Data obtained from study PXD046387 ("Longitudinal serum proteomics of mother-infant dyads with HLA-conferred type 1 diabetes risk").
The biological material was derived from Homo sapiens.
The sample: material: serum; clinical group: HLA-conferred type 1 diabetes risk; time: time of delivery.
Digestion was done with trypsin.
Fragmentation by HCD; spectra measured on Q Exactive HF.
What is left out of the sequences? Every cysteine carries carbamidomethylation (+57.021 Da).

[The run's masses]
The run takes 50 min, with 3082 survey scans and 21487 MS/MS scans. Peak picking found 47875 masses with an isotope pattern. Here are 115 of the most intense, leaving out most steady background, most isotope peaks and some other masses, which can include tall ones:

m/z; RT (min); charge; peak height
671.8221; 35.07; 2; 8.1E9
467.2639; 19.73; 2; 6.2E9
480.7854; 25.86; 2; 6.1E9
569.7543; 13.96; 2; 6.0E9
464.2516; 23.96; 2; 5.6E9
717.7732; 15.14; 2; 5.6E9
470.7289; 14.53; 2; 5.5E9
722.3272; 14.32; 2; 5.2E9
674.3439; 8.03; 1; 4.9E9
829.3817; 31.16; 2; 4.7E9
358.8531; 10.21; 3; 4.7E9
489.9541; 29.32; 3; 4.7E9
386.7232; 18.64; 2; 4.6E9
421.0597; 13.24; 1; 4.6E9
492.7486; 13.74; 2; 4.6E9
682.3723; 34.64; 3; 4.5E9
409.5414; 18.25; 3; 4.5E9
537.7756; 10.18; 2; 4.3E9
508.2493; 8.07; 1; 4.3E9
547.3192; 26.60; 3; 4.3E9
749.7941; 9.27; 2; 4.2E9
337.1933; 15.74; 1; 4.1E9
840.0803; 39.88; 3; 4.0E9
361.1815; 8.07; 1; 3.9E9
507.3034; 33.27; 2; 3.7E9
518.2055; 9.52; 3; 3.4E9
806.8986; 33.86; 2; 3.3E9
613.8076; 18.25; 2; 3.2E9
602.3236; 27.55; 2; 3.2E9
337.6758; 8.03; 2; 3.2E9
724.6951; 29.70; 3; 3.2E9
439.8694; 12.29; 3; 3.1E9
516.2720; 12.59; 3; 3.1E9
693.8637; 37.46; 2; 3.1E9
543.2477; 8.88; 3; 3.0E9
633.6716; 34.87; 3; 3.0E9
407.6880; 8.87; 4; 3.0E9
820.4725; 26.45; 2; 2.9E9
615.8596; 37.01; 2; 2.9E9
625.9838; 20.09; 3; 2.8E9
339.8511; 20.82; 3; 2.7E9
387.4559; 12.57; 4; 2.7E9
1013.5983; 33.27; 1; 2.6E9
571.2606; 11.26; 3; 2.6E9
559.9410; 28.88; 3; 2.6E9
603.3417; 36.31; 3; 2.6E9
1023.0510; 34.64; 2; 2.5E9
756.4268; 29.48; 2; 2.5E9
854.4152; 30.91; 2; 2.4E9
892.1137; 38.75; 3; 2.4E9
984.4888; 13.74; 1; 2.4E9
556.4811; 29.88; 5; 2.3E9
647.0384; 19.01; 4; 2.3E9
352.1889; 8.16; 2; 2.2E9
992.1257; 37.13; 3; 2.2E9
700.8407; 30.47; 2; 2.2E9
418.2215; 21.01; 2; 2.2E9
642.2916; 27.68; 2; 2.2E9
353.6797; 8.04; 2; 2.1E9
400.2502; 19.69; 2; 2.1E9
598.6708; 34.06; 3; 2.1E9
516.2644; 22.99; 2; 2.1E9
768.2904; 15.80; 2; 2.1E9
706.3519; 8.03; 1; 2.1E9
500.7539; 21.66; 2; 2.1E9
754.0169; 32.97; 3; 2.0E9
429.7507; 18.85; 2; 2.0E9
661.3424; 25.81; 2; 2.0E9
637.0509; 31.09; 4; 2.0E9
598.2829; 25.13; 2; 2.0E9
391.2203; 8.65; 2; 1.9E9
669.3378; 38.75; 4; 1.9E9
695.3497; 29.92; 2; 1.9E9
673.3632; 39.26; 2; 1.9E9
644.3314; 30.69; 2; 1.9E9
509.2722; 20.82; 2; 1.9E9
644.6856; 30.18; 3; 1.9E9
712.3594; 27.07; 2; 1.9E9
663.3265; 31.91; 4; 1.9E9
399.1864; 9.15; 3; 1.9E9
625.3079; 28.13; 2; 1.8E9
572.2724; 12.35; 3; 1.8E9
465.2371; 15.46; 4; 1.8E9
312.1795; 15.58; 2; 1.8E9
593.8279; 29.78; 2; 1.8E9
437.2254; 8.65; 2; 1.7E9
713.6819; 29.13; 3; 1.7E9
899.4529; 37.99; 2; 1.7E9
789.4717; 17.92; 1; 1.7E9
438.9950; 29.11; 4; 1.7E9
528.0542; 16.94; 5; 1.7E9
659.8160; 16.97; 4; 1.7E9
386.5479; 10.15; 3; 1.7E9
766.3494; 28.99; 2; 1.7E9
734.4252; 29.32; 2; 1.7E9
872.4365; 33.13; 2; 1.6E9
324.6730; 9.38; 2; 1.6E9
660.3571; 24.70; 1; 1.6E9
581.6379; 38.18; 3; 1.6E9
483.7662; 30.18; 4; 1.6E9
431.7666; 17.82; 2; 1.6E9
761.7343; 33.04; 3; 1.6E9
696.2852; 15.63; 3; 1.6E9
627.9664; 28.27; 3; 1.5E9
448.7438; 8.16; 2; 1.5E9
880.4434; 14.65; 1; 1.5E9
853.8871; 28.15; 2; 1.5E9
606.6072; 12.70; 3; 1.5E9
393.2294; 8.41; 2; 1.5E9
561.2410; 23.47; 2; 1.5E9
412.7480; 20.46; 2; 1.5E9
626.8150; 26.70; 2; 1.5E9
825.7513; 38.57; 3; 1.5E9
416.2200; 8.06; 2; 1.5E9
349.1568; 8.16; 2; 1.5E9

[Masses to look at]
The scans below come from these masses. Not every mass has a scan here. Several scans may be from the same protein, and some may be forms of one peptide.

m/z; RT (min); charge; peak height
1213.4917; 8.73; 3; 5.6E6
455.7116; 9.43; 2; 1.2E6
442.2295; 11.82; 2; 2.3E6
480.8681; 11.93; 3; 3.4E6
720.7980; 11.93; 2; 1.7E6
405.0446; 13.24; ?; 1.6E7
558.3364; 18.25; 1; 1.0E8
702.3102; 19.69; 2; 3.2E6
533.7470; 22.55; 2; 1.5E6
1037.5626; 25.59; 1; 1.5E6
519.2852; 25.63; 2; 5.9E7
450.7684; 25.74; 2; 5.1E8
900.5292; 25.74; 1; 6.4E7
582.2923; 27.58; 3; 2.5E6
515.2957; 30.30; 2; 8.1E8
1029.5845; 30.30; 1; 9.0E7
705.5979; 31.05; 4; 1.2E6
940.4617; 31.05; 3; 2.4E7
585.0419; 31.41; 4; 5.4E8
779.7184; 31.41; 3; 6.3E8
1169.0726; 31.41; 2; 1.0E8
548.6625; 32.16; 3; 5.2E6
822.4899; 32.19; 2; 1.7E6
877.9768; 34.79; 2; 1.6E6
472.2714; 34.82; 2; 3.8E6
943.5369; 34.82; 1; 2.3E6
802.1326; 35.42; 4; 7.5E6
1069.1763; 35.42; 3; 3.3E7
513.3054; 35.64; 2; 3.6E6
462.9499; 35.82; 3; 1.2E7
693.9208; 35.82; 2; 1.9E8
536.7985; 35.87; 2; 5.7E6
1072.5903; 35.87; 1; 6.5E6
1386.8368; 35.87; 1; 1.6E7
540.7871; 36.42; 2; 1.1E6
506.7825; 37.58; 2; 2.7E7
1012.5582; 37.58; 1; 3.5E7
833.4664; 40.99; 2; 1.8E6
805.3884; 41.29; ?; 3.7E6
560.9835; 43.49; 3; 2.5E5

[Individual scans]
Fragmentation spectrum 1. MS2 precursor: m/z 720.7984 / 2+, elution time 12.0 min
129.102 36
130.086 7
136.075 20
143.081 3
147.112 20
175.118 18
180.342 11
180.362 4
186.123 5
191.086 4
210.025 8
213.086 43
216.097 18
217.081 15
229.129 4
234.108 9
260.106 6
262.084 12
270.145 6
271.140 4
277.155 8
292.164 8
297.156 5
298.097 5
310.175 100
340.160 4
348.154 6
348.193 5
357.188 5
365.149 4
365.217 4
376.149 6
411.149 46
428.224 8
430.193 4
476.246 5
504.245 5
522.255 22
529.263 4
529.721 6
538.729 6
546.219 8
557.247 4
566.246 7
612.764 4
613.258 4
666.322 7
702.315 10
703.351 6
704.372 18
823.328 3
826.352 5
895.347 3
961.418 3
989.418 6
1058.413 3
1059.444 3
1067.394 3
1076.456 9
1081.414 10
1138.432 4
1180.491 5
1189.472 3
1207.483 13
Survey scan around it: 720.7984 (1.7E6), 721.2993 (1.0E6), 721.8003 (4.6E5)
Sequences that fit:
- GKEDVHCYSMQS - 99%
Source protein: Insulin-like growth factor-binding protein 3 (IGFBP3, P17936)
Identified fragments:
m/z 234.108: y(2)
m/z 365.149: y(3)
m/z 186.123: b(2)
m/z 430.193: b(4)
m/z 529.263: b(5)
m/z 666.322: b(6)
m/z 826.352: b(7)
m/z 989.418: b(8)
m/z 1076.456: b(9)
m/z 538.729: b(9)^2+
m/z 1207.483: b(10)
m/z 216.097: y(2)-H2O
m/z 217.081: y(2)-NH3
m/z 297.156: b(3)-H2O
m/z 529.721: b(9)-H2O^2+
m/z 1189.472: b(10)-H2O
m/z 961.418: a(8)
m/z 136.075: imm(Y)

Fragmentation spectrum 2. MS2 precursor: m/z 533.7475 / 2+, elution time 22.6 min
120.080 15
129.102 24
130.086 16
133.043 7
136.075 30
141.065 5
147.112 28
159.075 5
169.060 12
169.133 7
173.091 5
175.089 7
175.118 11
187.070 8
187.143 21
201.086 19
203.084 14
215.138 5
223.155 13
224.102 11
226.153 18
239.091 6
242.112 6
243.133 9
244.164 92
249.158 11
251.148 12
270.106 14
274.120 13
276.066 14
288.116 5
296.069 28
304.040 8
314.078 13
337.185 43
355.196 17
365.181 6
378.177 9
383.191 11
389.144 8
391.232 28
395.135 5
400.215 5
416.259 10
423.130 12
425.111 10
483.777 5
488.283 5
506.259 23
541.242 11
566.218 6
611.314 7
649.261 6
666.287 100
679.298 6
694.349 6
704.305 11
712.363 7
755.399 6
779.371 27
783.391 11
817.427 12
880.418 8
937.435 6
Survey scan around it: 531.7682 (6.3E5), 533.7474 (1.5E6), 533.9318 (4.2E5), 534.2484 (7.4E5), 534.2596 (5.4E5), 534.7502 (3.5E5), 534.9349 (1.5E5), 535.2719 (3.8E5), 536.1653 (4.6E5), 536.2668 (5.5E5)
Sequences that fit:
- EGTLCDFPK - 99%
Source protein: Complement factor H-related protein 5 (CFHR5, Q9BXR6)
Identified fragments:
m/z 147.112: y(1)
m/z 244.164: y(2)
m/z 391.232: y(3)
m/z 506.259: y(4)
m/z 666.287: y(5)
m/z 779.371: y(6)
m/z 880.418: y(7)
m/z 937.435: y(8)
m/z 187.070: b(2)
m/z 288.116: b(3)
m/z 129.102: y(1)-H2O
m/z 130.086: y(1)-NH3
m/z 226.153: y(2)-H2O
m/z 649.261: y(5)-NH3
m/z 169.060: b(2)-H2O
m/z 270.106: b(3)-H2O
m/z 383.191: b(4)-H2O
m/z 159.075: a(2)
m/z 187.143: int(TL-CO)
m/z 215.138: int(TL)
m/z 274.120: int(LC)
m/z 389.144: int(LCD)
m/z 423.130: int(CDF)
m/z 120.080: imm(F)
m/z 133.043: imm(C(cam))

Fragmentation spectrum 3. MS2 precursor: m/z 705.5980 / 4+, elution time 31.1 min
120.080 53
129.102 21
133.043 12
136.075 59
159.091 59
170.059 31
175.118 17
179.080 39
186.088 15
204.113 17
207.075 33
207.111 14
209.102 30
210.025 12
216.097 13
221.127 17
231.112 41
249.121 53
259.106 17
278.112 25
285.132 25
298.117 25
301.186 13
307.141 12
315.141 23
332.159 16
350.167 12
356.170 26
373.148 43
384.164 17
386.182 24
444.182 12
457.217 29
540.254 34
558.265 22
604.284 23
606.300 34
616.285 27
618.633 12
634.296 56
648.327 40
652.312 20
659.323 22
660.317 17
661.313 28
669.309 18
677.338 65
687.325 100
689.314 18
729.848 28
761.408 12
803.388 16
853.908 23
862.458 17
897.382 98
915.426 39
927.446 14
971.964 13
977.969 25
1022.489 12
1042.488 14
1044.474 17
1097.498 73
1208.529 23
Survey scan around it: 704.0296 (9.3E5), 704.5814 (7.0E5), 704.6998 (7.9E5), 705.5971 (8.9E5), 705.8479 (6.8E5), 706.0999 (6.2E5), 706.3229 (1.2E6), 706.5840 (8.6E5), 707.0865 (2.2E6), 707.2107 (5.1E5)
Sequences that fit:
- (+43.01)-YAATSQVLLPSKDVMQGTDEHVVCK - 35%
Source protein: Immunoglobulin heavy constant mu (IGHM, P01871), if the peptide is right
Identified fragments:
m/z 307.141: y(2)
m/z 1044.474: y(9)
m/z 915.426: y(16)^2+
m/z 971.964: y(17)^2+
m/z 207.075: b(1)
m/z 278.112: b(2)
m/z 129.102: y(1)-H2O
m/z 179.080: a(1)
m/z 133.043: imm(C(cam))
m/z 136.075: imm(Y)

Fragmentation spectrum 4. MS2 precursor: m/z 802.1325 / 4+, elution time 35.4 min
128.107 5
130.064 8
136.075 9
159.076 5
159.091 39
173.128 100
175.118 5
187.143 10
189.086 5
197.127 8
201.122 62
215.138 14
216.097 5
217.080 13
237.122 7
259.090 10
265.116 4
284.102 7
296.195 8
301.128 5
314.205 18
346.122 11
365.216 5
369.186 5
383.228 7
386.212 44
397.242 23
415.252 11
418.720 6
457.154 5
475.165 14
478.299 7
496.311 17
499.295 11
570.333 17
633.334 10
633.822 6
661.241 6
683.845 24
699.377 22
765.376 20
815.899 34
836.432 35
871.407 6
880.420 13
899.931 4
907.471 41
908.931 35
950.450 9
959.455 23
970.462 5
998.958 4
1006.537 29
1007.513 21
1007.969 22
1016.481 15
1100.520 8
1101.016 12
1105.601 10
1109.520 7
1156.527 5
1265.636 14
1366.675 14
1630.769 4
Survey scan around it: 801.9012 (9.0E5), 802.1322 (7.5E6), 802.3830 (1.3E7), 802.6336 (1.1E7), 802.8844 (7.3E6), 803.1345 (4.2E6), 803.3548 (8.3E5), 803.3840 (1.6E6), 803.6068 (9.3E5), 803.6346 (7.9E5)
Sequences that fit:
- SILTVSEEEWNTGETYTCVVAHEALPNR - 99%
Source protein: Immunoglobulin heavy constant mu (IGHM, P01871)
Identified fragments:
m/z 175.118: y(1)
m/z 386.212: y(3)
m/z 499.295: y(4)
m/z 570.333: y(5)
m/z 699.377: y(6)
m/z 836.432: y(7)
m/z 418.720: y(7)^2+
m/z 907.471: y(8)
m/z 1006.537: y(9)
m/z 1105.601: y(10)
m/z 1265.636: y(11)
m/z 1366.675: y(12)
m/z 683.845: y(12)^2+
m/z 765.376: y(13)^2+
m/z 815.899: y(14)^2+
m/z 880.420: y(15)^2+
m/z 908.931: y(16)^2+
m/z 959.455: y(17)^2+
m/z 1016.481: y(18)^2+
m/z 1109.520: y(19)^2+
m/z 201.122: b(2)
m/z 314.205: b(3)
m/z 415.252: b(4)
m/z 369.186: y(3)-NH3
m/z 871.407: y(15)-H2O^2+
m/z 899.931: y(16)-H2O^2+
m/z 950.450: y(17)-H2O^2+
m/z 1007.969: y(18)-NH3^2+
m/z 296.195: b(3)-H2O
m/z 397.242: b(4)-H2O
m/z 496.311: b(5)-H2O
m/z 970.462: b(9)-H2O
m/z 173.128: a(2)
m/z 159.076: int(TG)
m/z 187.143: int(LT-CO)
m/z 189.086: int(SE-CO)
m/z 197.127: int(LT-H2O)
m/z 215.138: int(LT)
m/z 216.097: int(NT)
m/z 217.080: int(SE)
m/z 237.122: int(TY-CO)
m/z 259.090: int(EE)
m/z 265.116: int(TY)
m/z 301.128: int(WN)
m/z 346.122: int(SEE)
m/z 475.165: int(SEEE)
m/z 136.075: imm(Y)
m/z 159.091: imm(W)

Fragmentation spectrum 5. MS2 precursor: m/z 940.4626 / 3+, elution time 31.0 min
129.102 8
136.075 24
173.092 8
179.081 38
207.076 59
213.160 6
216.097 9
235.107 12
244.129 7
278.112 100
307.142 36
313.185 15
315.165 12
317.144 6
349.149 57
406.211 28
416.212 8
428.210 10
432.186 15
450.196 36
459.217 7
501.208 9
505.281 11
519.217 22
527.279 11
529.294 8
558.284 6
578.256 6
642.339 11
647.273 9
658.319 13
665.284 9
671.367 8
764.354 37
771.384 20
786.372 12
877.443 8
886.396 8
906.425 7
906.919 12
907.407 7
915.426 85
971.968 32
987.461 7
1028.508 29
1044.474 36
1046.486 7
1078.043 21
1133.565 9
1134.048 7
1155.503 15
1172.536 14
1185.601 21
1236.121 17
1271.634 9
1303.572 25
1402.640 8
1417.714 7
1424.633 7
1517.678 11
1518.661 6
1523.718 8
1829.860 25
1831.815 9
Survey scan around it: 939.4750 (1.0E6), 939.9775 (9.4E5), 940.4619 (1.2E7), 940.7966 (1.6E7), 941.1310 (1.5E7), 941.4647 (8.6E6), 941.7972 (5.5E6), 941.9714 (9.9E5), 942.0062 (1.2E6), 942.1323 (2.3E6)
Sequences that fit:
- (+43.01)-YAATSQVLLPSKDVMQGTDEHVVCK - 90%
Source protein: Immunoglobulin heavy constant mu (IGHM, P01871)
Identified fragments:
m/z 307.142: y(2)
m/z 406.211: y(3)
m/z 505.281: y(4)
m/z 642.339: y(5)
m/z 771.384: y(6)
m/z 886.396: y(7)
m/z 987.461: y(8)
m/z 1044.474: y(9)
m/z 1172.536: y(10)
m/z 1303.572: y(11)
m/z 1402.640: y(12)
m/z 1517.678: y(13)
m/z 1829.860: y(16)
m/z 915.426: y(16)^2+
m/z 971.968: y(17)^2+
m/z 1028.508: y(18)^2+
m/z 1078.043: y(19)^2+
m/z 1185.601: y(21)^2+
m/z 1236.121: y(22)^2+
m/z 1271.634: y(23)^2+
m/z 207.076: b(1)
m/z 278.112: b(2)
m/z 349.149: b(3)
m/z 450.196: b(4)
m/z 665.284: b(6)
m/z 764.354: b(7)
m/z 877.443: b(8)
m/z 1417.714: b(13)
m/z 129.102: y(1)-H2O
m/z 1155.503: y(10)-NH3
m/z 578.256: y(10)-NH3^2+
m/z 906.425: y(16)-H2O^2+
m/z 906.919: y(16)-NH3^2+
m/z 1133.565: y(20)-NH3^2+
m/z 432.186: b(4)-H2O
m/z 519.217: b(5)-H2O
m/z 647.273: b(6)-H2O
m/z 179.081: a(1)
m/z 173.092: int(AT)
m/z 213.160: int(VL)
m/z 216.097: int(SQ)
m/z 244.129: int(KD)
m/z 313.185: int(PSK)
m/z 315.165: int(SQV)
m/z 317.144: int(TSQ)
m/z 416.212: int(TSQV)
m/z 428.210: int(PSKD)
m/z 527.279: int(PSKDV)
m/z 658.319: int(PSKDVM)
m/z 136.075: imm(Y)

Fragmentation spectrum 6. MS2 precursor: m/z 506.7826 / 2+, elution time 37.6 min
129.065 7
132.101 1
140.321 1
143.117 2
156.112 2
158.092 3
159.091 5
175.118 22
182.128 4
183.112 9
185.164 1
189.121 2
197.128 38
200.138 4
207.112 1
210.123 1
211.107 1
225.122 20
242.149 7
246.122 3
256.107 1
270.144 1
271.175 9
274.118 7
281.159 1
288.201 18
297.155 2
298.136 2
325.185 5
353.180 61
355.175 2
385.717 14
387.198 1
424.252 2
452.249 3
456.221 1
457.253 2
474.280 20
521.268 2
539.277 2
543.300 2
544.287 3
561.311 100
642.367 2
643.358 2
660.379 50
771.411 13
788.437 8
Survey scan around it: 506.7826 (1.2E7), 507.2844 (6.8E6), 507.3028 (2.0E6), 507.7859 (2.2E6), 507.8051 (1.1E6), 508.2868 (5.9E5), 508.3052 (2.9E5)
Sequences that fit:
- (-17.03)-QIQVSWLR - 99%
Source protein: Immunoglobulin heavy constant mu (IGHM, P01871)
Identified fragments:
m/z 175.118: y(1)
m/z 288.201: y(2)
m/z 474.280: y(3)
m/z 561.311: y(4)
m/z 281.159: y(4)^2+
m/z 660.379: y(5)
m/z 788.437: y(6)
m/z 225.122: b(2)
m/z 353.180: b(3)
m/z 452.249: b(4)
m/z 539.277: b(5)
m/z 158.092: y(1)-NH3
m/z 271.175: y(2)-NH3
m/z 457.253: y(3)-NH3
m/z 543.300: y(4)-H2O
m/z 544.287: y(4)-NH3
m/z 642.367: y(5)-H2O
m/z 643.358: y(5)-NH3
m/z 771.411: y(6)-NH3
m/z 385.717: y(6)-H2O^2+
m/z 207.112: b(2)-H2O
m/z 521.268: b(5)-H2O
m/z 197.128: a(2)
m/z 325.185: a(3)
m/z 424.252: a(4)
m/z 242.149: int(IQ)
m/z 246.122: int(SW-CO)
m/z 256.107: int(SW-H2O)
m/z 274.118: int(SW)
m/z 387.198: int(SWL)
m/z 159.091: imm(W)

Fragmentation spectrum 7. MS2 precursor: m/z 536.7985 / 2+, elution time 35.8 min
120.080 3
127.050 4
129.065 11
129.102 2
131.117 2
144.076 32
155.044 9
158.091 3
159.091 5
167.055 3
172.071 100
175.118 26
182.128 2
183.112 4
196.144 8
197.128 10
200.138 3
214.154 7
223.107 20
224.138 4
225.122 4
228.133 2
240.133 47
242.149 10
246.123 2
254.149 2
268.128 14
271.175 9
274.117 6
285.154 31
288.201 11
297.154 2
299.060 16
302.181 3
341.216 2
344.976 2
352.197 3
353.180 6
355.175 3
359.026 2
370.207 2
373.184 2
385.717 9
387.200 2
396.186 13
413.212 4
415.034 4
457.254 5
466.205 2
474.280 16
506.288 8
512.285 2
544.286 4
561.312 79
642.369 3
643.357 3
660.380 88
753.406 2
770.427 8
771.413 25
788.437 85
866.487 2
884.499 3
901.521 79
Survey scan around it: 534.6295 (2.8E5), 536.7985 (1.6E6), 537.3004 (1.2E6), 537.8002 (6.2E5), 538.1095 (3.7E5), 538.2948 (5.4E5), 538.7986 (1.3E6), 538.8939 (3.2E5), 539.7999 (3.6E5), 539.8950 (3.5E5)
Compared with scan 6, this peptide measures about 60.03 Da heavier. Shared peaks include that scan's y(1), y(2), y(3), y(4), y(5) and y(6). Moved by the same mass: that scan's b(2) to 285.154, b(3) to 413.212, b(4) to 512.285.
Sequences that fit:
- (+43.01)-QIQVSWLR - 85%
Source protein: Immunoglobulin heavy constant mu (IGHM, P01871)
Identified fragments:
m/z 175.118: y(1)
m/z 288.201: y(2)
m/z 474.280: y(3)
m/z 561.312: y(4)
m/z 660.380: y(5)
m/z 788.437: y(6)
m/z 901.521: y(7)
m/z 172.071: b(1)
m/z 285.154: b(2)
m/z 413.212: b(3)
m/z 512.285: b(4)
m/z 158.091: y(1)-NH3
m/z 271.175: y(2)-NH3
m/z 457.254: y(3)-NH3
m/z 544.286: y(4)-NH3
m/z 642.369: y(5)-H2O
m/z 643.357: y(5)-NH3
m/z 770.427: y(6)-H2O
m/z 771.413: y(6)-NH3
m/z 385.717: y(6)-H2O^2+
m/z 884.499: y(7)-NH3
m/z 268.128: b(2)-NH3
m/z 396.186: b(3)-NH3
m/z 144.076: a(1)
m/z 200.138: int(QV-CO)
m/z 214.154: int(IQ-CO)
m/z 228.133: int(QV)
m/z 242.149: int(IQ)
m/z 246.123: int(SW-CO)
m/z 274.117: int(SW)
m/z 341.216: int(IQV)
m/z 355.175: int(VSW-H2O)
m/z 373.184: int(VSW)
m/z 387.200: int(SWL)
m/z 159.091: imm(W)

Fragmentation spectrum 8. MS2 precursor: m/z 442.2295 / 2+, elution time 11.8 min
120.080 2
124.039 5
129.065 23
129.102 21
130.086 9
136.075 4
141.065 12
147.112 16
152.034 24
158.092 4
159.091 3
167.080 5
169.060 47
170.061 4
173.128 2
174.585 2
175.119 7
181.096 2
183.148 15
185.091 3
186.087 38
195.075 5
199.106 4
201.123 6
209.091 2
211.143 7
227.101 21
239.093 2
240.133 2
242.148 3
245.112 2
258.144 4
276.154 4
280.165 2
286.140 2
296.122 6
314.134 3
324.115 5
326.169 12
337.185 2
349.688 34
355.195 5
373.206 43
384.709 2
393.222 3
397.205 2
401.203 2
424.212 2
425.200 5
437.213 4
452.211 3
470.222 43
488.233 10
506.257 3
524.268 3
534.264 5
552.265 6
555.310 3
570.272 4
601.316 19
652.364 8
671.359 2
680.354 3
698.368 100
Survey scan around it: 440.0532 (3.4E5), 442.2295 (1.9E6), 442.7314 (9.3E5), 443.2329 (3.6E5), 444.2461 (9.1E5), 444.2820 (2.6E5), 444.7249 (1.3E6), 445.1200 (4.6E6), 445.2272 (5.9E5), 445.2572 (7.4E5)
Sequences that fit:
- GQPLS(+27.99)PEK - 90%
Source protein: Immunoglobulin heavy constant mu (IGHM, P01871)
Identified fragments:
m/z 147.112: y(1)
m/z 276.154: y(2)
m/z 373.206: y(3)
m/z 488.233: y(4)
m/z 601.316: y(5)
m/z 698.368: y(6)
m/z 349.688: y(6)^2+
m/z 186.087: b(2)
m/z 129.102: y(1)-H2O
m/z 130.086: y(1)-NH3
m/z 258.144: y(2)-H2O
m/z 355.195: y(3)-H2O
m/z 470.222: y(4)-H2O
m/z 680.354: y(6)-H2O
m/z 169.060: b(2)-NH3
m/z 158.092: a(2)
m/z 183.148: int(PL-CO)
m/z 199.106: int(PE-CO)
m/z 209.091: int(PE-H2O)
m/z 211.143: int(PL)
m/z 227.101: int(PE)
m/z 326.169: int(PLS(+27.99))
m/z 552.265: int(PLS(+27.99)PE)

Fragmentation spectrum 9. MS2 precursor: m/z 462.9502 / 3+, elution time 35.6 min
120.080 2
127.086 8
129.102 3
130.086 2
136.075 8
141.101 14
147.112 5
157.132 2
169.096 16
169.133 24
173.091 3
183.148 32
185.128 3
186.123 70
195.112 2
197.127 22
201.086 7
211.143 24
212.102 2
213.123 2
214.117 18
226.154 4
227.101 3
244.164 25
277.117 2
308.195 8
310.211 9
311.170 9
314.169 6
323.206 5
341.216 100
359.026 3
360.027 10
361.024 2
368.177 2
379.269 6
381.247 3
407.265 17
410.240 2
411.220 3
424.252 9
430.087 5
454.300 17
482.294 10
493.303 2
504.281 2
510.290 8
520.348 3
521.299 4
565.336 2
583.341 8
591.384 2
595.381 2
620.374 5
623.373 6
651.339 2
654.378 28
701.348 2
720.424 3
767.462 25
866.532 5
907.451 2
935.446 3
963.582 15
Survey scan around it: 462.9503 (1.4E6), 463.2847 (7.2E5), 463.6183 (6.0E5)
Sequences that fit:
- NVPLPVIAELPPK - 99%
Source protein: Immunoglobulin heavy constant mu (IGHM, P01871) (or a close relative)
Identified fragments:
m/z 147.112: y(1)
m/z 244.164: y(2)
m/z 341.216: y(3)
m/z 454.300: y(4)
m/z 583.341: y(5)
m/z 654.378: y(6)
m/z 767.462: y(7)
m/z 866.532: y(8)
m/z 963.582: y(9)
m/z 482.294: y(9)^2+
m/z 214.117: b(2)
m/z 311.170: b(3)
m/z 424.252: b(4)
m/z 620.374: b(6)
m/z 129.102: y(1)-H2O
m/z 130.086: y(1)-NH3
m/z 226.154: y(2)-H2O
m/z 323.206: y(3)-H2O
m/z 565.336: y(5)-H2O
m/z 504.281: b(5)-NH3
m/z 186.123: a(2)
m/z 157.132: int(IA-CO)
m/z 169.133: int(VP-CO)
m/z 173.091: int(AE-CO)
m/z 183.148: int(PL-CO)
m/z 185.128: int(IA)
m/z 195.112: int(PP)
m/z 197.127: int(VP)
m/z 201.086: int(AE)
m/z 211.143: int(PL)
m/z 308.195: int(PLP)
m/z 310.211: int(VPL)
m/z 314.169: int(IAE)
m/z 381.247: int(PVIA)
m/z 407.265: int(VPLP)
m/z 411.220: int(AELP)
m/z 510.290: int(PVIAE)
m/z 520.348: int(PLPVI)
m/z 591.384: int(PLPVIA)
m/z 623.373: int(PVIAEL)

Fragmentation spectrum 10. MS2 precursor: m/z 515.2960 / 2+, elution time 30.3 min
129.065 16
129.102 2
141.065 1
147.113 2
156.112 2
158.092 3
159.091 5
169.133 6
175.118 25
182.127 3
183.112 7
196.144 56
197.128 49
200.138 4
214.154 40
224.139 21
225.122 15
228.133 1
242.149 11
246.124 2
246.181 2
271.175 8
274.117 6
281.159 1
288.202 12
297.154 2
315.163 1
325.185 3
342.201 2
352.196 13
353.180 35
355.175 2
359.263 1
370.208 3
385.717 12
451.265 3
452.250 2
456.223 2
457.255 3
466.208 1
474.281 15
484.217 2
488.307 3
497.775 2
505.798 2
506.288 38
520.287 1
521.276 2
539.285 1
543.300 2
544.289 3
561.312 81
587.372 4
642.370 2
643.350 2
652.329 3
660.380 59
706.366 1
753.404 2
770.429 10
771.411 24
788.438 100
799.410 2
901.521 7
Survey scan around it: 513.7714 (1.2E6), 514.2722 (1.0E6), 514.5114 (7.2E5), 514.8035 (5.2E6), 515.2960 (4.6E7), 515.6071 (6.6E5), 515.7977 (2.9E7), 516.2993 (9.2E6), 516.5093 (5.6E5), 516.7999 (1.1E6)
Against scan 6, this peptide measures about 17.03 Da heavier. Recurring here: that scan's y(1), y(2), y(3), y(4), y(4)^2+, y(5) and y(6). Moved by the same mass: scan 6's b(2) to 242.149, b(3) to 370.208.
Sequences that fit:
- QIQVSWLR - 99%
Source protein: Immunoglobulin heavy constant mu (IGHM, P01871)
Identified fragments:
m/z 175.118: y(1)
m/z 288.202: y(2)
m/z 474.281: y(3)
m/z 561.312: y(4)
m/z 281.159: y(4)^2+
m/z 660.380: y(5)
m/z 788.438: y(6)
m/z 901.521: y(7)
m/z 451.265: y(7)^2+
m/z 242.149: b(2)
m/z 370.208: b(3)
m/z 158.092: y(1)-NH3
m/z 271.175: y(2)-NH3
m/z 457.255: y(3)-NH3
m/z 543.300: y(4)-H2O
m/z 544.289: y(4)-NH3
m/z 642.370: y(5)-H2O
m/z 643.350: y(5)-NH3
m/z 770.429: y(6)-H2O
m/z 771.411: y(6)-NH3
m/z 385.717: y(6)-H2O^2+
m/z 224.139: b(2)-H2O
m/z 225.122: b(2)-NH3
m/z 352.196: b(3)-H2O
m/z 353.180: b(3)-NH3
m/z 452.250: b(4)-NH3
m/z 539.285: b(5)-NH3
m/z 214.154: a(2)
m/z 506.288: parent-H2O^2+
m/z 200.138: int(QV-CO)
m/z 228.133: int(QV)
m/z 246.124: int(SW-CO)
m/z 274.117: int(SW)
m/z 297.154: int(QVS-H2O)
m/z 315.163: int(QVS)
m/z 159.091: imm(W)

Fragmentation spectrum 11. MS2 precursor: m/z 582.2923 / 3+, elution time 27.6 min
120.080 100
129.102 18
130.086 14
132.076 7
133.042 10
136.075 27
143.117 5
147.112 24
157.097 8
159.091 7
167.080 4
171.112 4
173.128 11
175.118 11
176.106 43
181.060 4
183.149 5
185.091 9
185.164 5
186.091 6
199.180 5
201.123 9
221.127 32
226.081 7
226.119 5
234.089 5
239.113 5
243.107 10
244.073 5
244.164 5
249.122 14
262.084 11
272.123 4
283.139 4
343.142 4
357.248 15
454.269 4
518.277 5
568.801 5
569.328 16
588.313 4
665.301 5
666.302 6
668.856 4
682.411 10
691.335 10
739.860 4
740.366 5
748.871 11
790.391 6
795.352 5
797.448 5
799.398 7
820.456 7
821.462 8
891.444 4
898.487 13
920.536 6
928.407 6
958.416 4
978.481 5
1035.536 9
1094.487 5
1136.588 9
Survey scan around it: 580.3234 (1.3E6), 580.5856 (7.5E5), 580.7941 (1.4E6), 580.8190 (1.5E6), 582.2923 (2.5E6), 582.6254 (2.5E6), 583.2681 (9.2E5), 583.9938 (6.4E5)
Sequences that fit:
- FTCTVTHTDLPS(+27.99)PLK - 90%
Source protein: Immunoglobulin heavy constant mu (IGHM, P01871) (or a close relative)
Identified fragments:
m/z 147.112: y(1)
m/z 357.248: y(3)
m/z 569.328: y(5)
m/z 682.411: y(6)
m/z 797.448: y(7)
m/z 898.487: y(8)
m/z 1035.536: y(9)
m/z 518.277: y(9)^2+
m/z 1136.588: y(10)
m/z 568.801: y(10)^2+
m/z 668.856: y(12)^2+
m/z 748.871: y(13)^2+
m/z 799.398: y(14)^2+
m/z 249.122: b(2)
m/z 129.102: y(1)-H2O
m/z 130.086: y(1)-NH3
m/z 454.269: y(4)-H2O
m/z 739.860: y(13)-H2O^2+
m/z 740.366: y(13)-NH3^2+
m/z 790.391: y(14)-H2O^2+
m/z 221.127: a(2)
m/z 173.128: int(TV-CO)
m/z 201.123: int(TV)
m/z 234.089: int(TC-CO)
m/z 239.113: int(TH)
m/z 244.073: int(TC-H2O)
m/z 262.084: int(TC)
m/z 120.080: imm(F)
m/z 133.042: imm(C(cam))

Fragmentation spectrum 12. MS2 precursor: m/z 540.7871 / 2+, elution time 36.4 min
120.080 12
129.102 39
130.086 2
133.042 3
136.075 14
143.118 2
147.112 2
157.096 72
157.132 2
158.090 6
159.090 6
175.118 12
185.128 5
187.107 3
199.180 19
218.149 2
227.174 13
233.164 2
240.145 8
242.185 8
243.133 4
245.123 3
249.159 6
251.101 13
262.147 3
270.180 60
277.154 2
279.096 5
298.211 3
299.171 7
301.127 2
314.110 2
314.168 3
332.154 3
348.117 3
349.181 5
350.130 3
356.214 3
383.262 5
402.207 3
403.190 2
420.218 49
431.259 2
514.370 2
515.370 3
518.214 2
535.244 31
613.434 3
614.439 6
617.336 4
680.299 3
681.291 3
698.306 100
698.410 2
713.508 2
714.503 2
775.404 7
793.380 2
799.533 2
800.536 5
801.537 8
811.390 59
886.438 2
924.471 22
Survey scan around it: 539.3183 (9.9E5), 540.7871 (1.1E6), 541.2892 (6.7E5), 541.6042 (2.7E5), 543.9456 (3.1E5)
Sequences that fit:
- (+43.01)-LLIYDASSR - 90%
Source protein: Immunoglobulin kappa variable 3D-20 (IGKV3D-20, A0A0C4DH25)
Identified fragments:
m/z 175.118: y(1)
m/z 262.147: y(2)
m/z 349.181: y(3)
m/z 420.218: y(4)
m/z 535.244: y(5)
m/z 698.306: y(6)
m/z 811.390: y(7)
m/z 924.471: y(8)
m/z 157.096: b(1)
m/z 270.180: b(2)
m/z 383.262: b(3)
m/z 158.090: y(1)-NH3
m/z 245.123: y(2)-NH3
m/z 332.154: y(3)-NH3
m/z 402.207: y(4)-H2O
m/z 403.190: y(4)-NH3
m/z 518.214: y(5)-NH3
m/z 680.299: y(6)-H2O
m/z 793.380: y(7)-H2O
m/z 129.102: a(1)
m/z 242.185: a(2)
m/z 199.180: int(LI-CO)
m/z 227.174: int(LI)
m/z 249.159: int(IY-CO)
m/z 251.101: int(YD-CO)
m/z 277.154: int(IY)
m/z 279.096: int(YD)
m/z 350.130: int(YDA)
m/z 136.075: imm(Y)

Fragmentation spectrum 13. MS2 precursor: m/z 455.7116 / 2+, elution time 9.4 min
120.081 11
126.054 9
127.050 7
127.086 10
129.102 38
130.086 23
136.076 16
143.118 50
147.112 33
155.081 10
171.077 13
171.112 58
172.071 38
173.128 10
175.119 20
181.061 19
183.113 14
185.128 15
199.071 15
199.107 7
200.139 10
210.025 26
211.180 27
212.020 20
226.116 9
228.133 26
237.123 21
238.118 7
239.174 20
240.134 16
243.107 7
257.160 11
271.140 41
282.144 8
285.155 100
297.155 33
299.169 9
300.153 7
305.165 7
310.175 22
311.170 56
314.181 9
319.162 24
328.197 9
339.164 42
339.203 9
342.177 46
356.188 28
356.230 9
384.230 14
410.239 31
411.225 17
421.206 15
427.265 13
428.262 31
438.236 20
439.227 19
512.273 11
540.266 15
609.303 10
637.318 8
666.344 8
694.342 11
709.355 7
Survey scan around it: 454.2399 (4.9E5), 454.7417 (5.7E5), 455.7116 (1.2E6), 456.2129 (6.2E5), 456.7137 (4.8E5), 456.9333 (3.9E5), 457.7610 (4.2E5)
Sequences that fit:
- ESGPT(+27.99)TYK - 60%
- ESGPTT(+27.99)YK - 25%
Source protein: Immunoglobulin heavy constant mu (IGHM, P01871) (or a close relative)
Identified fragments (first sequence):
m/z 147.112: y(1)
m/z 310.175: y(2)
m/z 411.225: y(3)
m/z 540.266: y(4)
m/z 637.318: y(5)
m/z 319.162: y(5)^2+
m/z 694.342: y(6)
m/z 129.102: y(1)-H2O
m/z 130.086: y(1)-NH3
m/z 339.164: y(6)-NH3^2+
m/z 199.071: b(2)-H2O
m/z 136.076: imm(Y)

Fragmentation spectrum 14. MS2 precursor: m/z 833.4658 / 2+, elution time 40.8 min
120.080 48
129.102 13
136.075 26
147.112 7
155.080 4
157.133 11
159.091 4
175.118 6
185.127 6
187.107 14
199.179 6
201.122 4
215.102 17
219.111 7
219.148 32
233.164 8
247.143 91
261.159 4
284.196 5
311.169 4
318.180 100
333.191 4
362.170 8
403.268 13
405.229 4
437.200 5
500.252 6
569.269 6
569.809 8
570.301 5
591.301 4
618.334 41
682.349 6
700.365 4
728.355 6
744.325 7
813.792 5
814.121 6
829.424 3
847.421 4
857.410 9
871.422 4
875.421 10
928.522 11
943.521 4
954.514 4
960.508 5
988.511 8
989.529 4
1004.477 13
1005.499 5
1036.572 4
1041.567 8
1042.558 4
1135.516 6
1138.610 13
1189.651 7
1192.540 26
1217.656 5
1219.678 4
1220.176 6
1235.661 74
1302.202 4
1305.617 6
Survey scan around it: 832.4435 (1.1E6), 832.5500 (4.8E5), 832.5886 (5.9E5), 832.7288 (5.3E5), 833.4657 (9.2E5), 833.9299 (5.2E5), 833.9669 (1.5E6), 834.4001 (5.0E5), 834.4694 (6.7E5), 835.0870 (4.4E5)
Sequences that fit:
- VFAIPPSFAS(+27.99)IFLTK - 55%
- VFAIPPSFASIFLT(+27.99)K - 20%
- VFAIPPS(+27.99)FASIFLTK - 5%
Source protein: Immunoglobulin heavy constant mu (IGHM, P01871) (or a close relative)
Identified fragments (first sequence):
m/z 147.112: y(1)
m/z 1138.610: y(10)
m/z 569.809: y(10)^2+
m/z 1235.661: y(11)
m/z 618.334: y(11)^2+
m/z 247.143: b(2)
m/z 318.180: b(3)
m/z 129.102: y(1)-H2O
m/z 1217.656: y(11)-H2O
m/z 219.148: a(2)
m/z 157.133: int(AI-CO)
m/z 185.127: int(AI)
m/z 219.111: int(FA)
m/z 233.164: int(IF-CO)
m/z 261.159: int(IF)
m/z 500.252: int(PPSFA)
m/z 120.080: imm(F)

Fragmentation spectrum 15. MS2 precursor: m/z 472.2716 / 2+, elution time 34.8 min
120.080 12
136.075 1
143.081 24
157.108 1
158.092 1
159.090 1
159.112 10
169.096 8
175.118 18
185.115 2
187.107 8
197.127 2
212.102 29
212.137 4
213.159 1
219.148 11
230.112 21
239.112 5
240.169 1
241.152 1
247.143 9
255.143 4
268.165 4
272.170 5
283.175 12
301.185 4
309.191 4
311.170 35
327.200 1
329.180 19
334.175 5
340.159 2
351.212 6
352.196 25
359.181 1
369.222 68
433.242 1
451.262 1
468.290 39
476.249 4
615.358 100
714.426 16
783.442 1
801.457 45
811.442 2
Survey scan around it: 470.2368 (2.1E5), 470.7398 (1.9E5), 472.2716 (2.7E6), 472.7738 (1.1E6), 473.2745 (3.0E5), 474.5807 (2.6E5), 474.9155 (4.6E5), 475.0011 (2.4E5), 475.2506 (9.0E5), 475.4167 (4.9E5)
Sequences that fit:
- (+43.01)-VSVFVPPR - 90%
Source protein: Immunoglobulin heavy constant mu (IGHM, P01871) (or a close relative)
Identified fragments:
m/z 175.118: y(1)
m/z 272.170: y(2)
m/z 369.222: y(3)
m/z 468.290: y(4)
m/z 615.358: y(5)
m/z 714.426: y(6)
m/z 801.457: y(7)
m/z 143.081: b(1)
m/z 230.112: b(2)
m/z 329.180: b(3)
m/z 476.249: b(4)
m/z 157.108: y(1)-H2O
m/z 158.092: y(1)-NH3
m/z 255.143: y(2)-NH3
m/z 351.212: y(3)-H2O
m/z 352.196: y(3)-NH3
m/z 451.262: y(4)-NH3
m/z 783.442: y(7)-H2O
m/z 212.102: b(2)-H2O
m/z 311.170: b(3)-H2O
m/z 301.185: a(3)
m/z 159.112: int(SV-CO)
m/z 169.096: int(SV-H2O)
m/z 187.107: int(SV)
m/z 197.127: int(VP)
m/z 219.148: int(VF-CO)
m/z 247.143: int(VF)
m/z 334.175: int(SVF)
m/z 433.242: int(SVFV)
m/z 120.080: imm(F)

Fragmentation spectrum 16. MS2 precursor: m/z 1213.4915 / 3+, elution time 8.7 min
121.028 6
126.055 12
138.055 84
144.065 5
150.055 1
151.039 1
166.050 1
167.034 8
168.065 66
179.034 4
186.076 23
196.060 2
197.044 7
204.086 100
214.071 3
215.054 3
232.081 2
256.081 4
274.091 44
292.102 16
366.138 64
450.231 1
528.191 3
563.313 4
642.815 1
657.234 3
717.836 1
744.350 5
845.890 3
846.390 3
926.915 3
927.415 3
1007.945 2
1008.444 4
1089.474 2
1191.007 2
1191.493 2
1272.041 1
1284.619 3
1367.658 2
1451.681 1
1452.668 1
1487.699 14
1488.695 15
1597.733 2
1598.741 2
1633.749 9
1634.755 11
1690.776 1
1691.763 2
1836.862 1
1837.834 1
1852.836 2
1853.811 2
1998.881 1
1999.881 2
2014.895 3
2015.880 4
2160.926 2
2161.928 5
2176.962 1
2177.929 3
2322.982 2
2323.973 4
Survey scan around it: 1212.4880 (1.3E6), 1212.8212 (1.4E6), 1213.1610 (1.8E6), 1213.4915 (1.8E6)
Sequences that fit:
- YKNNSDISSTR, glycosylated (about 2353 Da of glycan, composition uncertain), taking the precursor as the M+1 isotope peak - 90%
Source protein: Immunoglobulin heavy constant mu (IGHM, P01871)
Identified fragments:
m/z 450.231: y(4)
m/z 563.313: y(5)
m/z 138.055: oxonium HexNAc fragment
m/z 144.065: oxonium HexNAc fragment
m/z 168.065: oxonium HexNAc-2H2O
m/z 186.076: oxonium HexNAc-H2O
m/z 204.086: oxonium HexNAc
m/z 366.138: oxonium HexHexNAc
m/z 528.191: oxonium Hex2HexNAc
m/z 642.815: Y0^2+
m/z 744.350: Y1^2+
m/z 845.890: Y2^2+
m/z 926.915: Y3^2+
m/z 1007.945: Y4^2+
m/z 1284.619: Y0
m/z 1487.699: Y1
m/z 1690.776: Y2
m/z 1852.836: Y3
m/z 2014.895: Y4
m/z 2176.962: Y5
m/z 846.390: Y2^2+ iso1
m/z 927.415: Y3^2+ iso1
m/z 1008.444: Y4^2+ iso1
m/z 1488.695: Y1 iso1

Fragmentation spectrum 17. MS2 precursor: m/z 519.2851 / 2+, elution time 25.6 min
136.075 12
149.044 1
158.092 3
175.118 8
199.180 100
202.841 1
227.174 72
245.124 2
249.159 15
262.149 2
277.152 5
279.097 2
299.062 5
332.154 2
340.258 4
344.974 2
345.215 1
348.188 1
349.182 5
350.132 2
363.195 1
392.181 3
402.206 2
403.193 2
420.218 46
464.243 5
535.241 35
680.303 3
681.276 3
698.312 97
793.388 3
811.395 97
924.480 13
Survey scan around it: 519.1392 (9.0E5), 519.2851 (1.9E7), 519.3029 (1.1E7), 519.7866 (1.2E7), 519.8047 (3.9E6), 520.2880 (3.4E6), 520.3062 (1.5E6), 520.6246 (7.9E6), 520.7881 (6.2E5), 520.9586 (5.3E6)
Against scan 12, the neutral mass is about 43.00 Da lighter. The peaks in common include that scan's y(1), y(2), y(3), y(4), y(5), y(6), y(7) and y(8). Moved by the same mass: scan 12's b(2) to 227.174, b(3) to 340.258.
Sequences that fit:
- LLIYDASSR - 99%
Source protein: Immunoglobulin kappa variable 3D-20 (IGKV3D-20, A0A0C4DH25)
Identified fragments:
m/z 175.118: y(1)
m/z 262.149: y(2)
m/z 349.182: y(3)
m/z 420.218: y(4)
m/z 535.241: y(5)
m/z 698.312: y(6)
m/z 811.395: y(7)
m/z 924.480: y(8)
m/z 227.174: b(2)
m/z 340.258: b(3)
m/z 158.092: y(1)-NH3
m/z 245.124: y(2)-NH3
m/z 332.154: y(3)-NH3
m/z 402.206: y(4)-H2O
m/z 403.193: y(4)-NH3
m/z 680.303: y(6)-H2O
m/z 681.276: y(6)-NH3
m/z 793.388: y(7)-H2O
m/z 199.180: a(2)
m/z 249.159: int(IY-CO)
m/z 277.152: int(IY)
m/z 279.097: int(YD)
m/z 350.132: int(YDA)
m/z 392.181: int(IYD)
m/z 136.075: imm(Y)

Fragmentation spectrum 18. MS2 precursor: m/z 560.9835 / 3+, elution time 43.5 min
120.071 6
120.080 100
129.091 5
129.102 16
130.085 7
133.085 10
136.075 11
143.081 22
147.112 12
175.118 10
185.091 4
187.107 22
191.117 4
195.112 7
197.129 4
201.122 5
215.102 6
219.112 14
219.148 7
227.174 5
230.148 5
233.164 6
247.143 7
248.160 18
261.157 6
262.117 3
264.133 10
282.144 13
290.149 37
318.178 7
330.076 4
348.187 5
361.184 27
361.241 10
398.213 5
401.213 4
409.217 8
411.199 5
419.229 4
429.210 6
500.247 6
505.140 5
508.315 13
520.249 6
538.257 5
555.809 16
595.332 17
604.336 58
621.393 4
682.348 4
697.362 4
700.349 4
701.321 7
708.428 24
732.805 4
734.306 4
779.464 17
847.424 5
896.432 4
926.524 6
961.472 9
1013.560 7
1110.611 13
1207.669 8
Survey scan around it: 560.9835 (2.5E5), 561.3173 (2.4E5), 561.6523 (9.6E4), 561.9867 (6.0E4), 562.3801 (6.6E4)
Sequences that fit:
- (+43.01)-VFAIPPSFASIFLTK - 80%
Source protein: Immunoglobulin heavy constant mu (IGHM, P01871) (or a close relative), if the peptide is right
Identified fragments:
m/z 147.112: y(1)
m/z 248.160: y(2)
m/z 361.241: y(3)
m/z 508.315: y(4)
m/z 621.393: y(5)
m/z 708.428: y(6)
m/z 779.464: y(7)
m/z 926.524: y(8)
m/z 1013.560: y(9)
m/z 1110.611: y(10)
m/z 555.809: y(10)^2+
m/z 1207.669: y(11)
m/z 604.336: y(11)^2+
m/z 143.081: b(1)
m/z 290.149: b(2)
m/z 361.184: b(3)
m/z 129.102: y(1)-H2O
m/z 130.085: y(1)-NH3
m/z 230.148: y(2)-H2O
m/z 595.332: y(11)-H2O^2+
m/z 185.091: int(PS)
m/z 191.117: int(FA-CO)
m/z 195.112: int(PP)
m/z 201.122: int(SI)
m/z 219.112: int(FA)
m/z 233.164: int(IF-CO)
m/z 261.157: int(IF)
m/z 264.133: int(PPS-H2O)
m/z 282.144: int(PPS)
m/z 348.187: int(SIF)
m/z 419.229: int(FASI)
m/z 429.210: int(PPSF)
m/z 500.247: int(PPSFA)
m/z 120.080: imm(F)

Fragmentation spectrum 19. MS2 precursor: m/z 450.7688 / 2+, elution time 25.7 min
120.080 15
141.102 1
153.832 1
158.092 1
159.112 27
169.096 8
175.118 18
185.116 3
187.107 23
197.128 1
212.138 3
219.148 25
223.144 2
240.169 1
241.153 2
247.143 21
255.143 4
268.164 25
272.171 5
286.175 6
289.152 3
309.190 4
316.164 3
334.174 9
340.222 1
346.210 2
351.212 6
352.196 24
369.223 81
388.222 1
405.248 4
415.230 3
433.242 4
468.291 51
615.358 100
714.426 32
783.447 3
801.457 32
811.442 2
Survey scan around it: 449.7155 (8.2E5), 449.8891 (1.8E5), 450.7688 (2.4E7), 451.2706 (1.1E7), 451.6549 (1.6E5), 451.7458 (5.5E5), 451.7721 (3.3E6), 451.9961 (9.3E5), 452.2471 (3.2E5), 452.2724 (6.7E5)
Relative to scan 15, this peptide measures about 43.01 Da lighter. The peaks in common include that scan's y(1), y(2), y(3), y(4), y(5), y(6) and y(7). Shifted by that mass: that scan's b(2) to 187.107, b(3) to 286.175, b(4) to 433.242.
Sequences that fit:
- VSVFVPPR - 99%
Source protein: Immunoglobulin heavy constant mu (IGHM, P01871) (or a close relative)
Identified fragments:
m/z 175.118: y(1)
m/z 272.171: y(2)
m/z 369.223: y(3)
m/z 468.291: y(4)
m/z 615.358: y(5)
m/z 714.426: y(6)
m/z 801.457: y(7)
m/z 187.107: b(2)
m/z 286.175: b(3)
m/z 433.242: b(4)
m/z 158.092: y(1)-NH3
m/z 255.143: y(2)-NH3
m/z 351.212: y(3)-H2O
m/z 352.196: y(3)-NH3
m/z 783.447: y(7)-H2O
m/z 169.096: b(2)-H2O
m/z 268.164: b(3)-H2O
m/z 415.230: b(4)-H2O
m/z 159.112: a(2)
m/z 405.248: a(4)
m/z 197.128: int(VP)
m/z 219.148: int(VF-CO)
m/z 247.143: int(VF)
m/z 316.164: int(SVF-H2O)
m/z 334.174: int(SVF)
m/z 346.210: int(VFV)
m/z 120.080: imm(F)

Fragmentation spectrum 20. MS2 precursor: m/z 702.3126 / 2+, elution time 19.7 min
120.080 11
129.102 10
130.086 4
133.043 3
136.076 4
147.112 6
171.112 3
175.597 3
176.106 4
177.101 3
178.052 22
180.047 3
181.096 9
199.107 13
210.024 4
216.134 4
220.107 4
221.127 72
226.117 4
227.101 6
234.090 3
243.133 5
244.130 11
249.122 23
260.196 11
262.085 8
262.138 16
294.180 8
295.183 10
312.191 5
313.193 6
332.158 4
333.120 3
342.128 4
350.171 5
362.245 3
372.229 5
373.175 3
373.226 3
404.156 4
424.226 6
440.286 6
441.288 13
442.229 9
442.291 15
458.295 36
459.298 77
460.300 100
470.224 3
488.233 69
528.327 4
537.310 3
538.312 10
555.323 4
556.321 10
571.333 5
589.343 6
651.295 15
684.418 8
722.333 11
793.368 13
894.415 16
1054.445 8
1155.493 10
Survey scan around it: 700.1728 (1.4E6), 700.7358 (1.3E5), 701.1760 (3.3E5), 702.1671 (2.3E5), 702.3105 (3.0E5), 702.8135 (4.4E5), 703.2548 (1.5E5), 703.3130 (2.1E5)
Sequences that fit:
- TFTCTAAYPES(+27.99)K - 90%
Source protein: Immunoglobulin heavy constant alpha 1 (IGHA1, P01876)
Identified fragments:
m/z 147.112: y(1)
m/z 262.138: y(2)
m/z 488.233: y(4)
m/z 651.295: y(5)
m/z 722.333: y(6)
m/z 793.368: y(7)
m/z 894.415: y(8)
m/z 1054.445: y(9)
m/z 1155.493: y(10)
m/z 249.122: b(2)
m/z 350.171: b(3)
m/z 129.102: y(1)-H2O
m/z 130.086: y(1)-NH3
m/z 244.130: y(2)-H2O
m/z 470.224: y(4)-H2O
m/z 332.158: b(3)-H2O
m/z 221.127: a(2)
m/z 333.120: int(CTA)
m/z 342.128: int(PES(+27.99))
m/z 404.156: int(CTAA)
m/z 120.080: imm(F)
m/z 133.043: imm(C(cam))
m/z 136.076: imm(Y)

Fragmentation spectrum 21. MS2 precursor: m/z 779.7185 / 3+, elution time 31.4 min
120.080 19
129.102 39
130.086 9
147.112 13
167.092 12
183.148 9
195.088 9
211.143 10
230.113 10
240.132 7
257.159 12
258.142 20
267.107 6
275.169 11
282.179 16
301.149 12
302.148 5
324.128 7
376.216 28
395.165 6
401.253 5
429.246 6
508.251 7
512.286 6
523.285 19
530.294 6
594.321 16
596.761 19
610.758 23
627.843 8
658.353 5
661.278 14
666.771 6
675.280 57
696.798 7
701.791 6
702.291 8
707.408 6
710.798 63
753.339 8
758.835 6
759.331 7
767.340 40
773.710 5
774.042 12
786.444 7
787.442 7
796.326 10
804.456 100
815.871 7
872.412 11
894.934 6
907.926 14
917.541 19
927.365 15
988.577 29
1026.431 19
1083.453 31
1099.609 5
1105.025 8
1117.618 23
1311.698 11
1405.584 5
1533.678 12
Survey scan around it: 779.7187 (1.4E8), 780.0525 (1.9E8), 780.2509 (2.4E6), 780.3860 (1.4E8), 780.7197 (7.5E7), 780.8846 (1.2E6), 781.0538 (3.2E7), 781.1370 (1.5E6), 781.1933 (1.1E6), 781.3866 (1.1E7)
Sequences that fit:
- KGDTFSCMVGHEALPLAFTQK - 99%
Source protein: Immunoglobulin heavy constant alpha 1 (IGHA1, P01876)
Identified fragments:
m/z 147.112: y(1)
m/z 275.169: y(2)
m/z 376.216: y(3)
m/z 523.285: y(4)
m/z 594.321: y(5)
m/z 707.408: y(6)
m/z 804.456: y(7)
m/z 917.541: y(8)
m/z 988.577: y(9)
m/z 1117.618: y(10)
m/z 627.843: y(11)^2+
m/z 1311.698: y(12)
m/z 894.934: y(16)^2+
m/z 1105.025: y(20)^2+
m/z 301.149: b(3)
m/z 796.326: b(7)
m/z 927.365: b(8)
m/z 1026.431: b(9)
m/z 1083.453: b(10)
m/z 610.758: b(11)^2+
m/z 675.280: b(12)^2+
m/z 710.798: b(13)^2+
m/z 1533.678: b(14)
m/z 767.340: b(14)^2+
m/z 815.871: b(15)^2+
m/z 872.412: b(16)^2+
m/z 907.926: b(17)^2+
m/z 129.102: y(1)-H2O
m/z 130.086: y(1)-NH3
m/z 257.159: y(2)-H2O
m/z 258.142: y(2)-NH3
m/z 786.444: y(7)-H2O
m/z 1099.609: y(10)-H2O
m/z 666.771: b(12)-NH3^2+
m/z 701.791: b(13)-H2O^2+
m/z 702.291: b(13)-NH3^2+
m/z 758.835: b(14)-NH3^2+
m/z 773.710: parent-H2O^3+
m/z 774.042: parent-NH3^3+
m/z 167.092: int(GH-CO)
m/z 183.148: int(LP-CO)
m/z 195.088: int(GH)
m/z 211.143: int(LP)
m/z 230.113: int(TQ)
m/z 267.107: int(HE)
m/z 282.179: int(ALP)
m/z 324.128: int(GHE)
m/z 395.165: int(GHEA)
m/z 429.246: int(PLAF)
m/z 530.294: int(PLAFT)
m/z 658.353: int(PLAFTQ)
m/z 120.080: imm(F)
m/z 759.331: b(14)-NH3^2+ iso1
m/z 787.442: y(7)-H2O iso1

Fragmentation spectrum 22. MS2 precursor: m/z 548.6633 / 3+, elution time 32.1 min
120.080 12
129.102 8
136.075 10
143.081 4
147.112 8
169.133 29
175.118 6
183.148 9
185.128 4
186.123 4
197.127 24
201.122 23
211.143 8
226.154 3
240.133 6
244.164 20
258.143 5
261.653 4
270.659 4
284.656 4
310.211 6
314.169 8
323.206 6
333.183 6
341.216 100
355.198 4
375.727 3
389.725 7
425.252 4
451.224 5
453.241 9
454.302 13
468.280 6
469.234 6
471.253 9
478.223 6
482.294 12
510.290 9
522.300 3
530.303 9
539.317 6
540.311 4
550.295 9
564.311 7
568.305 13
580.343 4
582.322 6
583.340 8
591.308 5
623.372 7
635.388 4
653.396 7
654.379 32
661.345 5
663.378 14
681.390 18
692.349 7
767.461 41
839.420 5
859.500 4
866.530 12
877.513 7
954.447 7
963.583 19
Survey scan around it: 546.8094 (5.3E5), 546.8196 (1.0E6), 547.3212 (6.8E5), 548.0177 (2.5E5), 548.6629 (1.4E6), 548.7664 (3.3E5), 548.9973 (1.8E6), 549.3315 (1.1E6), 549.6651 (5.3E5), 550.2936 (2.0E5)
Against scan 9, this peptide measures about 257.14 Da heavier. Shared peaks include scan 9's y(3), y(4), y(5), y(6), y(7), y(8), y(9) and y(9)^2+. Moved by the same mass: scan 9's b(2) to 471.253 (b(4) here), b(3) to 568.305 (b(5) here), b(4) to 681.390 (b(6) here), b(6) to 877.513 (b(8) here).
Sequences that fit:
- EKNVPLPVIAELPPK - 99%
Source protein: Immunoglobulin heavy constant mu (IGHM, P01871)
Identified fragments:
m/z 147.112: y(1)
m/z 244.164: y(2)
m/z 341.216: y(3)
m/z 454.302: y(4)
m/z 583.340: y(5)
m/z 654.379: y(6)
m/z 767.461: y(7)
m/z 866.530: y(8)
m/z 963.583: y(9)
m/z 482.294: y(9)^2+
m/z 258.143: b(2)
m/z 471.253: b(4)
m/z 568.305: b(5)
m/z 284.656: b(5)^2+
m/z 681.390: b(6)
m/z 389.725: b(7)^2+
m/z 877.513: b(8)
m/z 129.102: y(1)-H2O
m/z 226.154: y(2)-H2O
m/z 323.206: y(3)-H2O
m/z 425.252: y(8)-NH3^2+
m/z 240.133: b(2)-H2O
m/z 453.241: b(4)-H2O
m/z 550.295: b(5)-H2O
m/z 663.378: b(6)-H2O
m/z 859.500: b(8)-H2O
m/z 540.311: a(5)
m/z 653.396: a(6)
m/z 169.133: int(VP-CO)
m/z 183.148: int(PL-CO)
m/z 185.128: int(IA)
m/z 197.127: int(VP)
m/z 211.143: int(PL)
m/z 310.211: int(VPL)
m/z 314.169: int(IAE)
m/z 510.290: int(PVIAE)
m/z 623.372: int(PVIAEL)

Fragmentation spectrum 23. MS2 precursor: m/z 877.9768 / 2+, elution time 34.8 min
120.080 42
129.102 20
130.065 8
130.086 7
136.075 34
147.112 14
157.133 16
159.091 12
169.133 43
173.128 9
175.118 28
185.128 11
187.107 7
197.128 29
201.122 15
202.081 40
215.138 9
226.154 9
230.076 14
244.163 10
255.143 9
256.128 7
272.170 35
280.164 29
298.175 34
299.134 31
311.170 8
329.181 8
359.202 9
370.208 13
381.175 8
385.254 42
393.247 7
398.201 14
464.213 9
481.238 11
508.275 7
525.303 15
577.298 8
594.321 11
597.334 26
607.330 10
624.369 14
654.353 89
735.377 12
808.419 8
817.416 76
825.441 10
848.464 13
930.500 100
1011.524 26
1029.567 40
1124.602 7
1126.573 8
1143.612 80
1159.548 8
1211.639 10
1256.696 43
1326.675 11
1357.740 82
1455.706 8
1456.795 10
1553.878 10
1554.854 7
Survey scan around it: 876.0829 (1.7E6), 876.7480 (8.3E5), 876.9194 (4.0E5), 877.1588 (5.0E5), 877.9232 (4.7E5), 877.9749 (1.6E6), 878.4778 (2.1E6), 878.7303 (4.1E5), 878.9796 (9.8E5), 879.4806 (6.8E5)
Sequences that fit:
- SNPVTLNVLYGPDLPR - 99%
Source protein: Pregnancy-specific beta-1-glycoprotein 6 (PSG6, Q00889)
Identified fragments:
m/z 175.118: y(1)
m/z 272.170: y(2)
m/z 385.254: y(3)
m/z 597.334: y(5)
m/z 654.353: y(6)
m/z 817.416: y(7)
m/z 930.500: y(8)
m/z 1029.567: y(9)
m/z 1143.612: y(10)
m/z 1256.696: y(11)
m/z 1357.740: y(12)
m/z 202.081: b(2)
m/z 299.134: b(3)
m/z 398.201: b(4)
m/z 825.441: b(8)
m/z 255.143: y(2)-NH3
m/z 1126.573: y(10)-NH3
m/z 381.175: b(4)-NH3
m/z 481.238: b(5)-H2O
m/z 594.321: b(6)-H2O
m/z 808.419: b(8)-NH3
m/z 370.208: a(4)
m/z 169.133: int(PV-CO)
m/z 173.128: int(VT-CO)
m/z 197.128: int(PV)
m/z 201.122: int(VT)
m/z 215.138: int(TL)
m/z 280.164: int(PVT-H2O)
m/z 298.175: int(PVT)
m/z 311.170: int(NPV)
m/z 329.181: int(TLN)
m/z 525.303: int(PVTLN)
m/z 624.369: int(PVTLNV)
m/z 136.075: imm(Y)

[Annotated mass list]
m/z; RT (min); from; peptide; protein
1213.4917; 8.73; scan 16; YKNNSDISSTR with an N-glycan of about 2353 Da, composition not settled, taking the precursor as the M+1 isotope peak; IGHM
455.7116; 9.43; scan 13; ESGPT(+27.99)TYK (site uncertain); IGHM (or a close relative)
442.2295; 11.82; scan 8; GQPLS(+27.99)PEK; IGHM
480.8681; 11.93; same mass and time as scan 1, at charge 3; GKEDVHCYSMQS; IGFBP3
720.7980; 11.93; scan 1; GKEDVHCYSMQS; IGFBP3
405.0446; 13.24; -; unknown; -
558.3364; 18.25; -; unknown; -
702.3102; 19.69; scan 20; TFTCTAAYPES(+27.99)K; IGHA1
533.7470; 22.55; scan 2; EGTLCDFPK; CFHR5
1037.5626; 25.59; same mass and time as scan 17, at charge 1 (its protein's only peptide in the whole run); LLIYDASSR; IGKV3D-20 (rests on one peptide)
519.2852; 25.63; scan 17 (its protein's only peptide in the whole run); LLIYDASSR; IGKV3D-20 (rests on one peptide)
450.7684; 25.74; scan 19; VSVFVPPR; IGHM (or a close relative)
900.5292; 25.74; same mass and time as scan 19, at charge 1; VSVFVPPR; IGHM (or a close relative)
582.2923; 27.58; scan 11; FTCTVTHTDLPS(+27.99)PLK; IGHM (or a close relative)
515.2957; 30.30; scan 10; QIQVSWLR; IGHM
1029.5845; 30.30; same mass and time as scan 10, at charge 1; QIQVSWLR; IGHM
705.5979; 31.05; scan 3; (+43.01)-YAATSQVLLPSKDVMQGTDEHVVCK (only a guess); IGHM, if the peptide is right
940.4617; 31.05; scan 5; (+43.01)-YAATSQVLLPSKDVMQGTDEHVVCK; IGHM
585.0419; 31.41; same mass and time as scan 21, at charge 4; KGDTFSCMVGHEALPLAFTQK; IGHA1
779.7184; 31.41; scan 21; KGDTFSCMVGHEALPLAFTQK; IGHA1
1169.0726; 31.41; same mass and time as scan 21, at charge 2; KGDTFSCMVGHEALPLAFTQK; IGHA1
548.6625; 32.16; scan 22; EKNVPLPVIAELPPK; IGHM
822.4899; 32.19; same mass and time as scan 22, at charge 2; EKNVPLPVIAELPPK; IGHM
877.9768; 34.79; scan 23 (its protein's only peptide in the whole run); SNPVTLNVLYGPDLPR; PSG6 (rests on one peptide)
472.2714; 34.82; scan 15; (+43.01)-VSVFVPPR; IGHM (or a close relative)
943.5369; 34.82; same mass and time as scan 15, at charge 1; (+43.01)-VSVFVPPR; IGHM (or a close relative)
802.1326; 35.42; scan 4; SILTVSEEEWNTGETYTCVVAHEALPNR; IGHM
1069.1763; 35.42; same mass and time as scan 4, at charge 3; SILTVSEEEWNTGETYTCVVAHEALPNR; IGHM
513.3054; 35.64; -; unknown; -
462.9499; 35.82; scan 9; NVPLPVIAELPPK; IGHM (or a close relative)
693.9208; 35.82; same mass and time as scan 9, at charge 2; NVPLPVIAELPPK; IGHM (or a close relative)
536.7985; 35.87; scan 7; (+43.01)-QIQVSWLR; IGHM
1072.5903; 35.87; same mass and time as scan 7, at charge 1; (+43.01)-QIQVSWLR; IGHM
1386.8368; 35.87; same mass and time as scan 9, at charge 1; NVPLPVIAELPPK; IGHM (or a close relative)
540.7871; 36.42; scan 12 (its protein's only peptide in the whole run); (+43.01)-LLIYDASSR; IGKV3D-20 (rests on one peptide)
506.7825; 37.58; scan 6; (-17.03)-QIQVSWLR; IGHM
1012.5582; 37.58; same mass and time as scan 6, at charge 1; (-17.03)-QIQVSWLR; IGHM
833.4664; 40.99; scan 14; VFAIPPSFAS(+27.99)IFLTK (site uncertain); IGHM (or a close relative)
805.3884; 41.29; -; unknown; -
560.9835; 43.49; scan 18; (+43.01)-VFAIPPSFASIFLTK (uncertain); IGHM (or a close relative), if the peptide is right

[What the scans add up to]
- Scans 4, 5, 6, 7, 8, 9, 10, 11, 13, 14, 15, 16, 19 and 22: 11 peptides of Immunoglobulin heavy constant mu (IGHM, P01871). These scans cover residues 44-54, 65-89, 98-120, 143-150, 170-177, 224-238, 301-315, 369-376 and 396-423 of its 474 residues. 5 of the peptides could also come from a close relative. Scans 3 and 18 may belong here too.
- Scans 20 and 21: 2 peptides of Immunoglobulin heavy constant alpha 1 (IGHA1, P01876). These scans cover residues 201-212 and 307-327 of its 398 residues.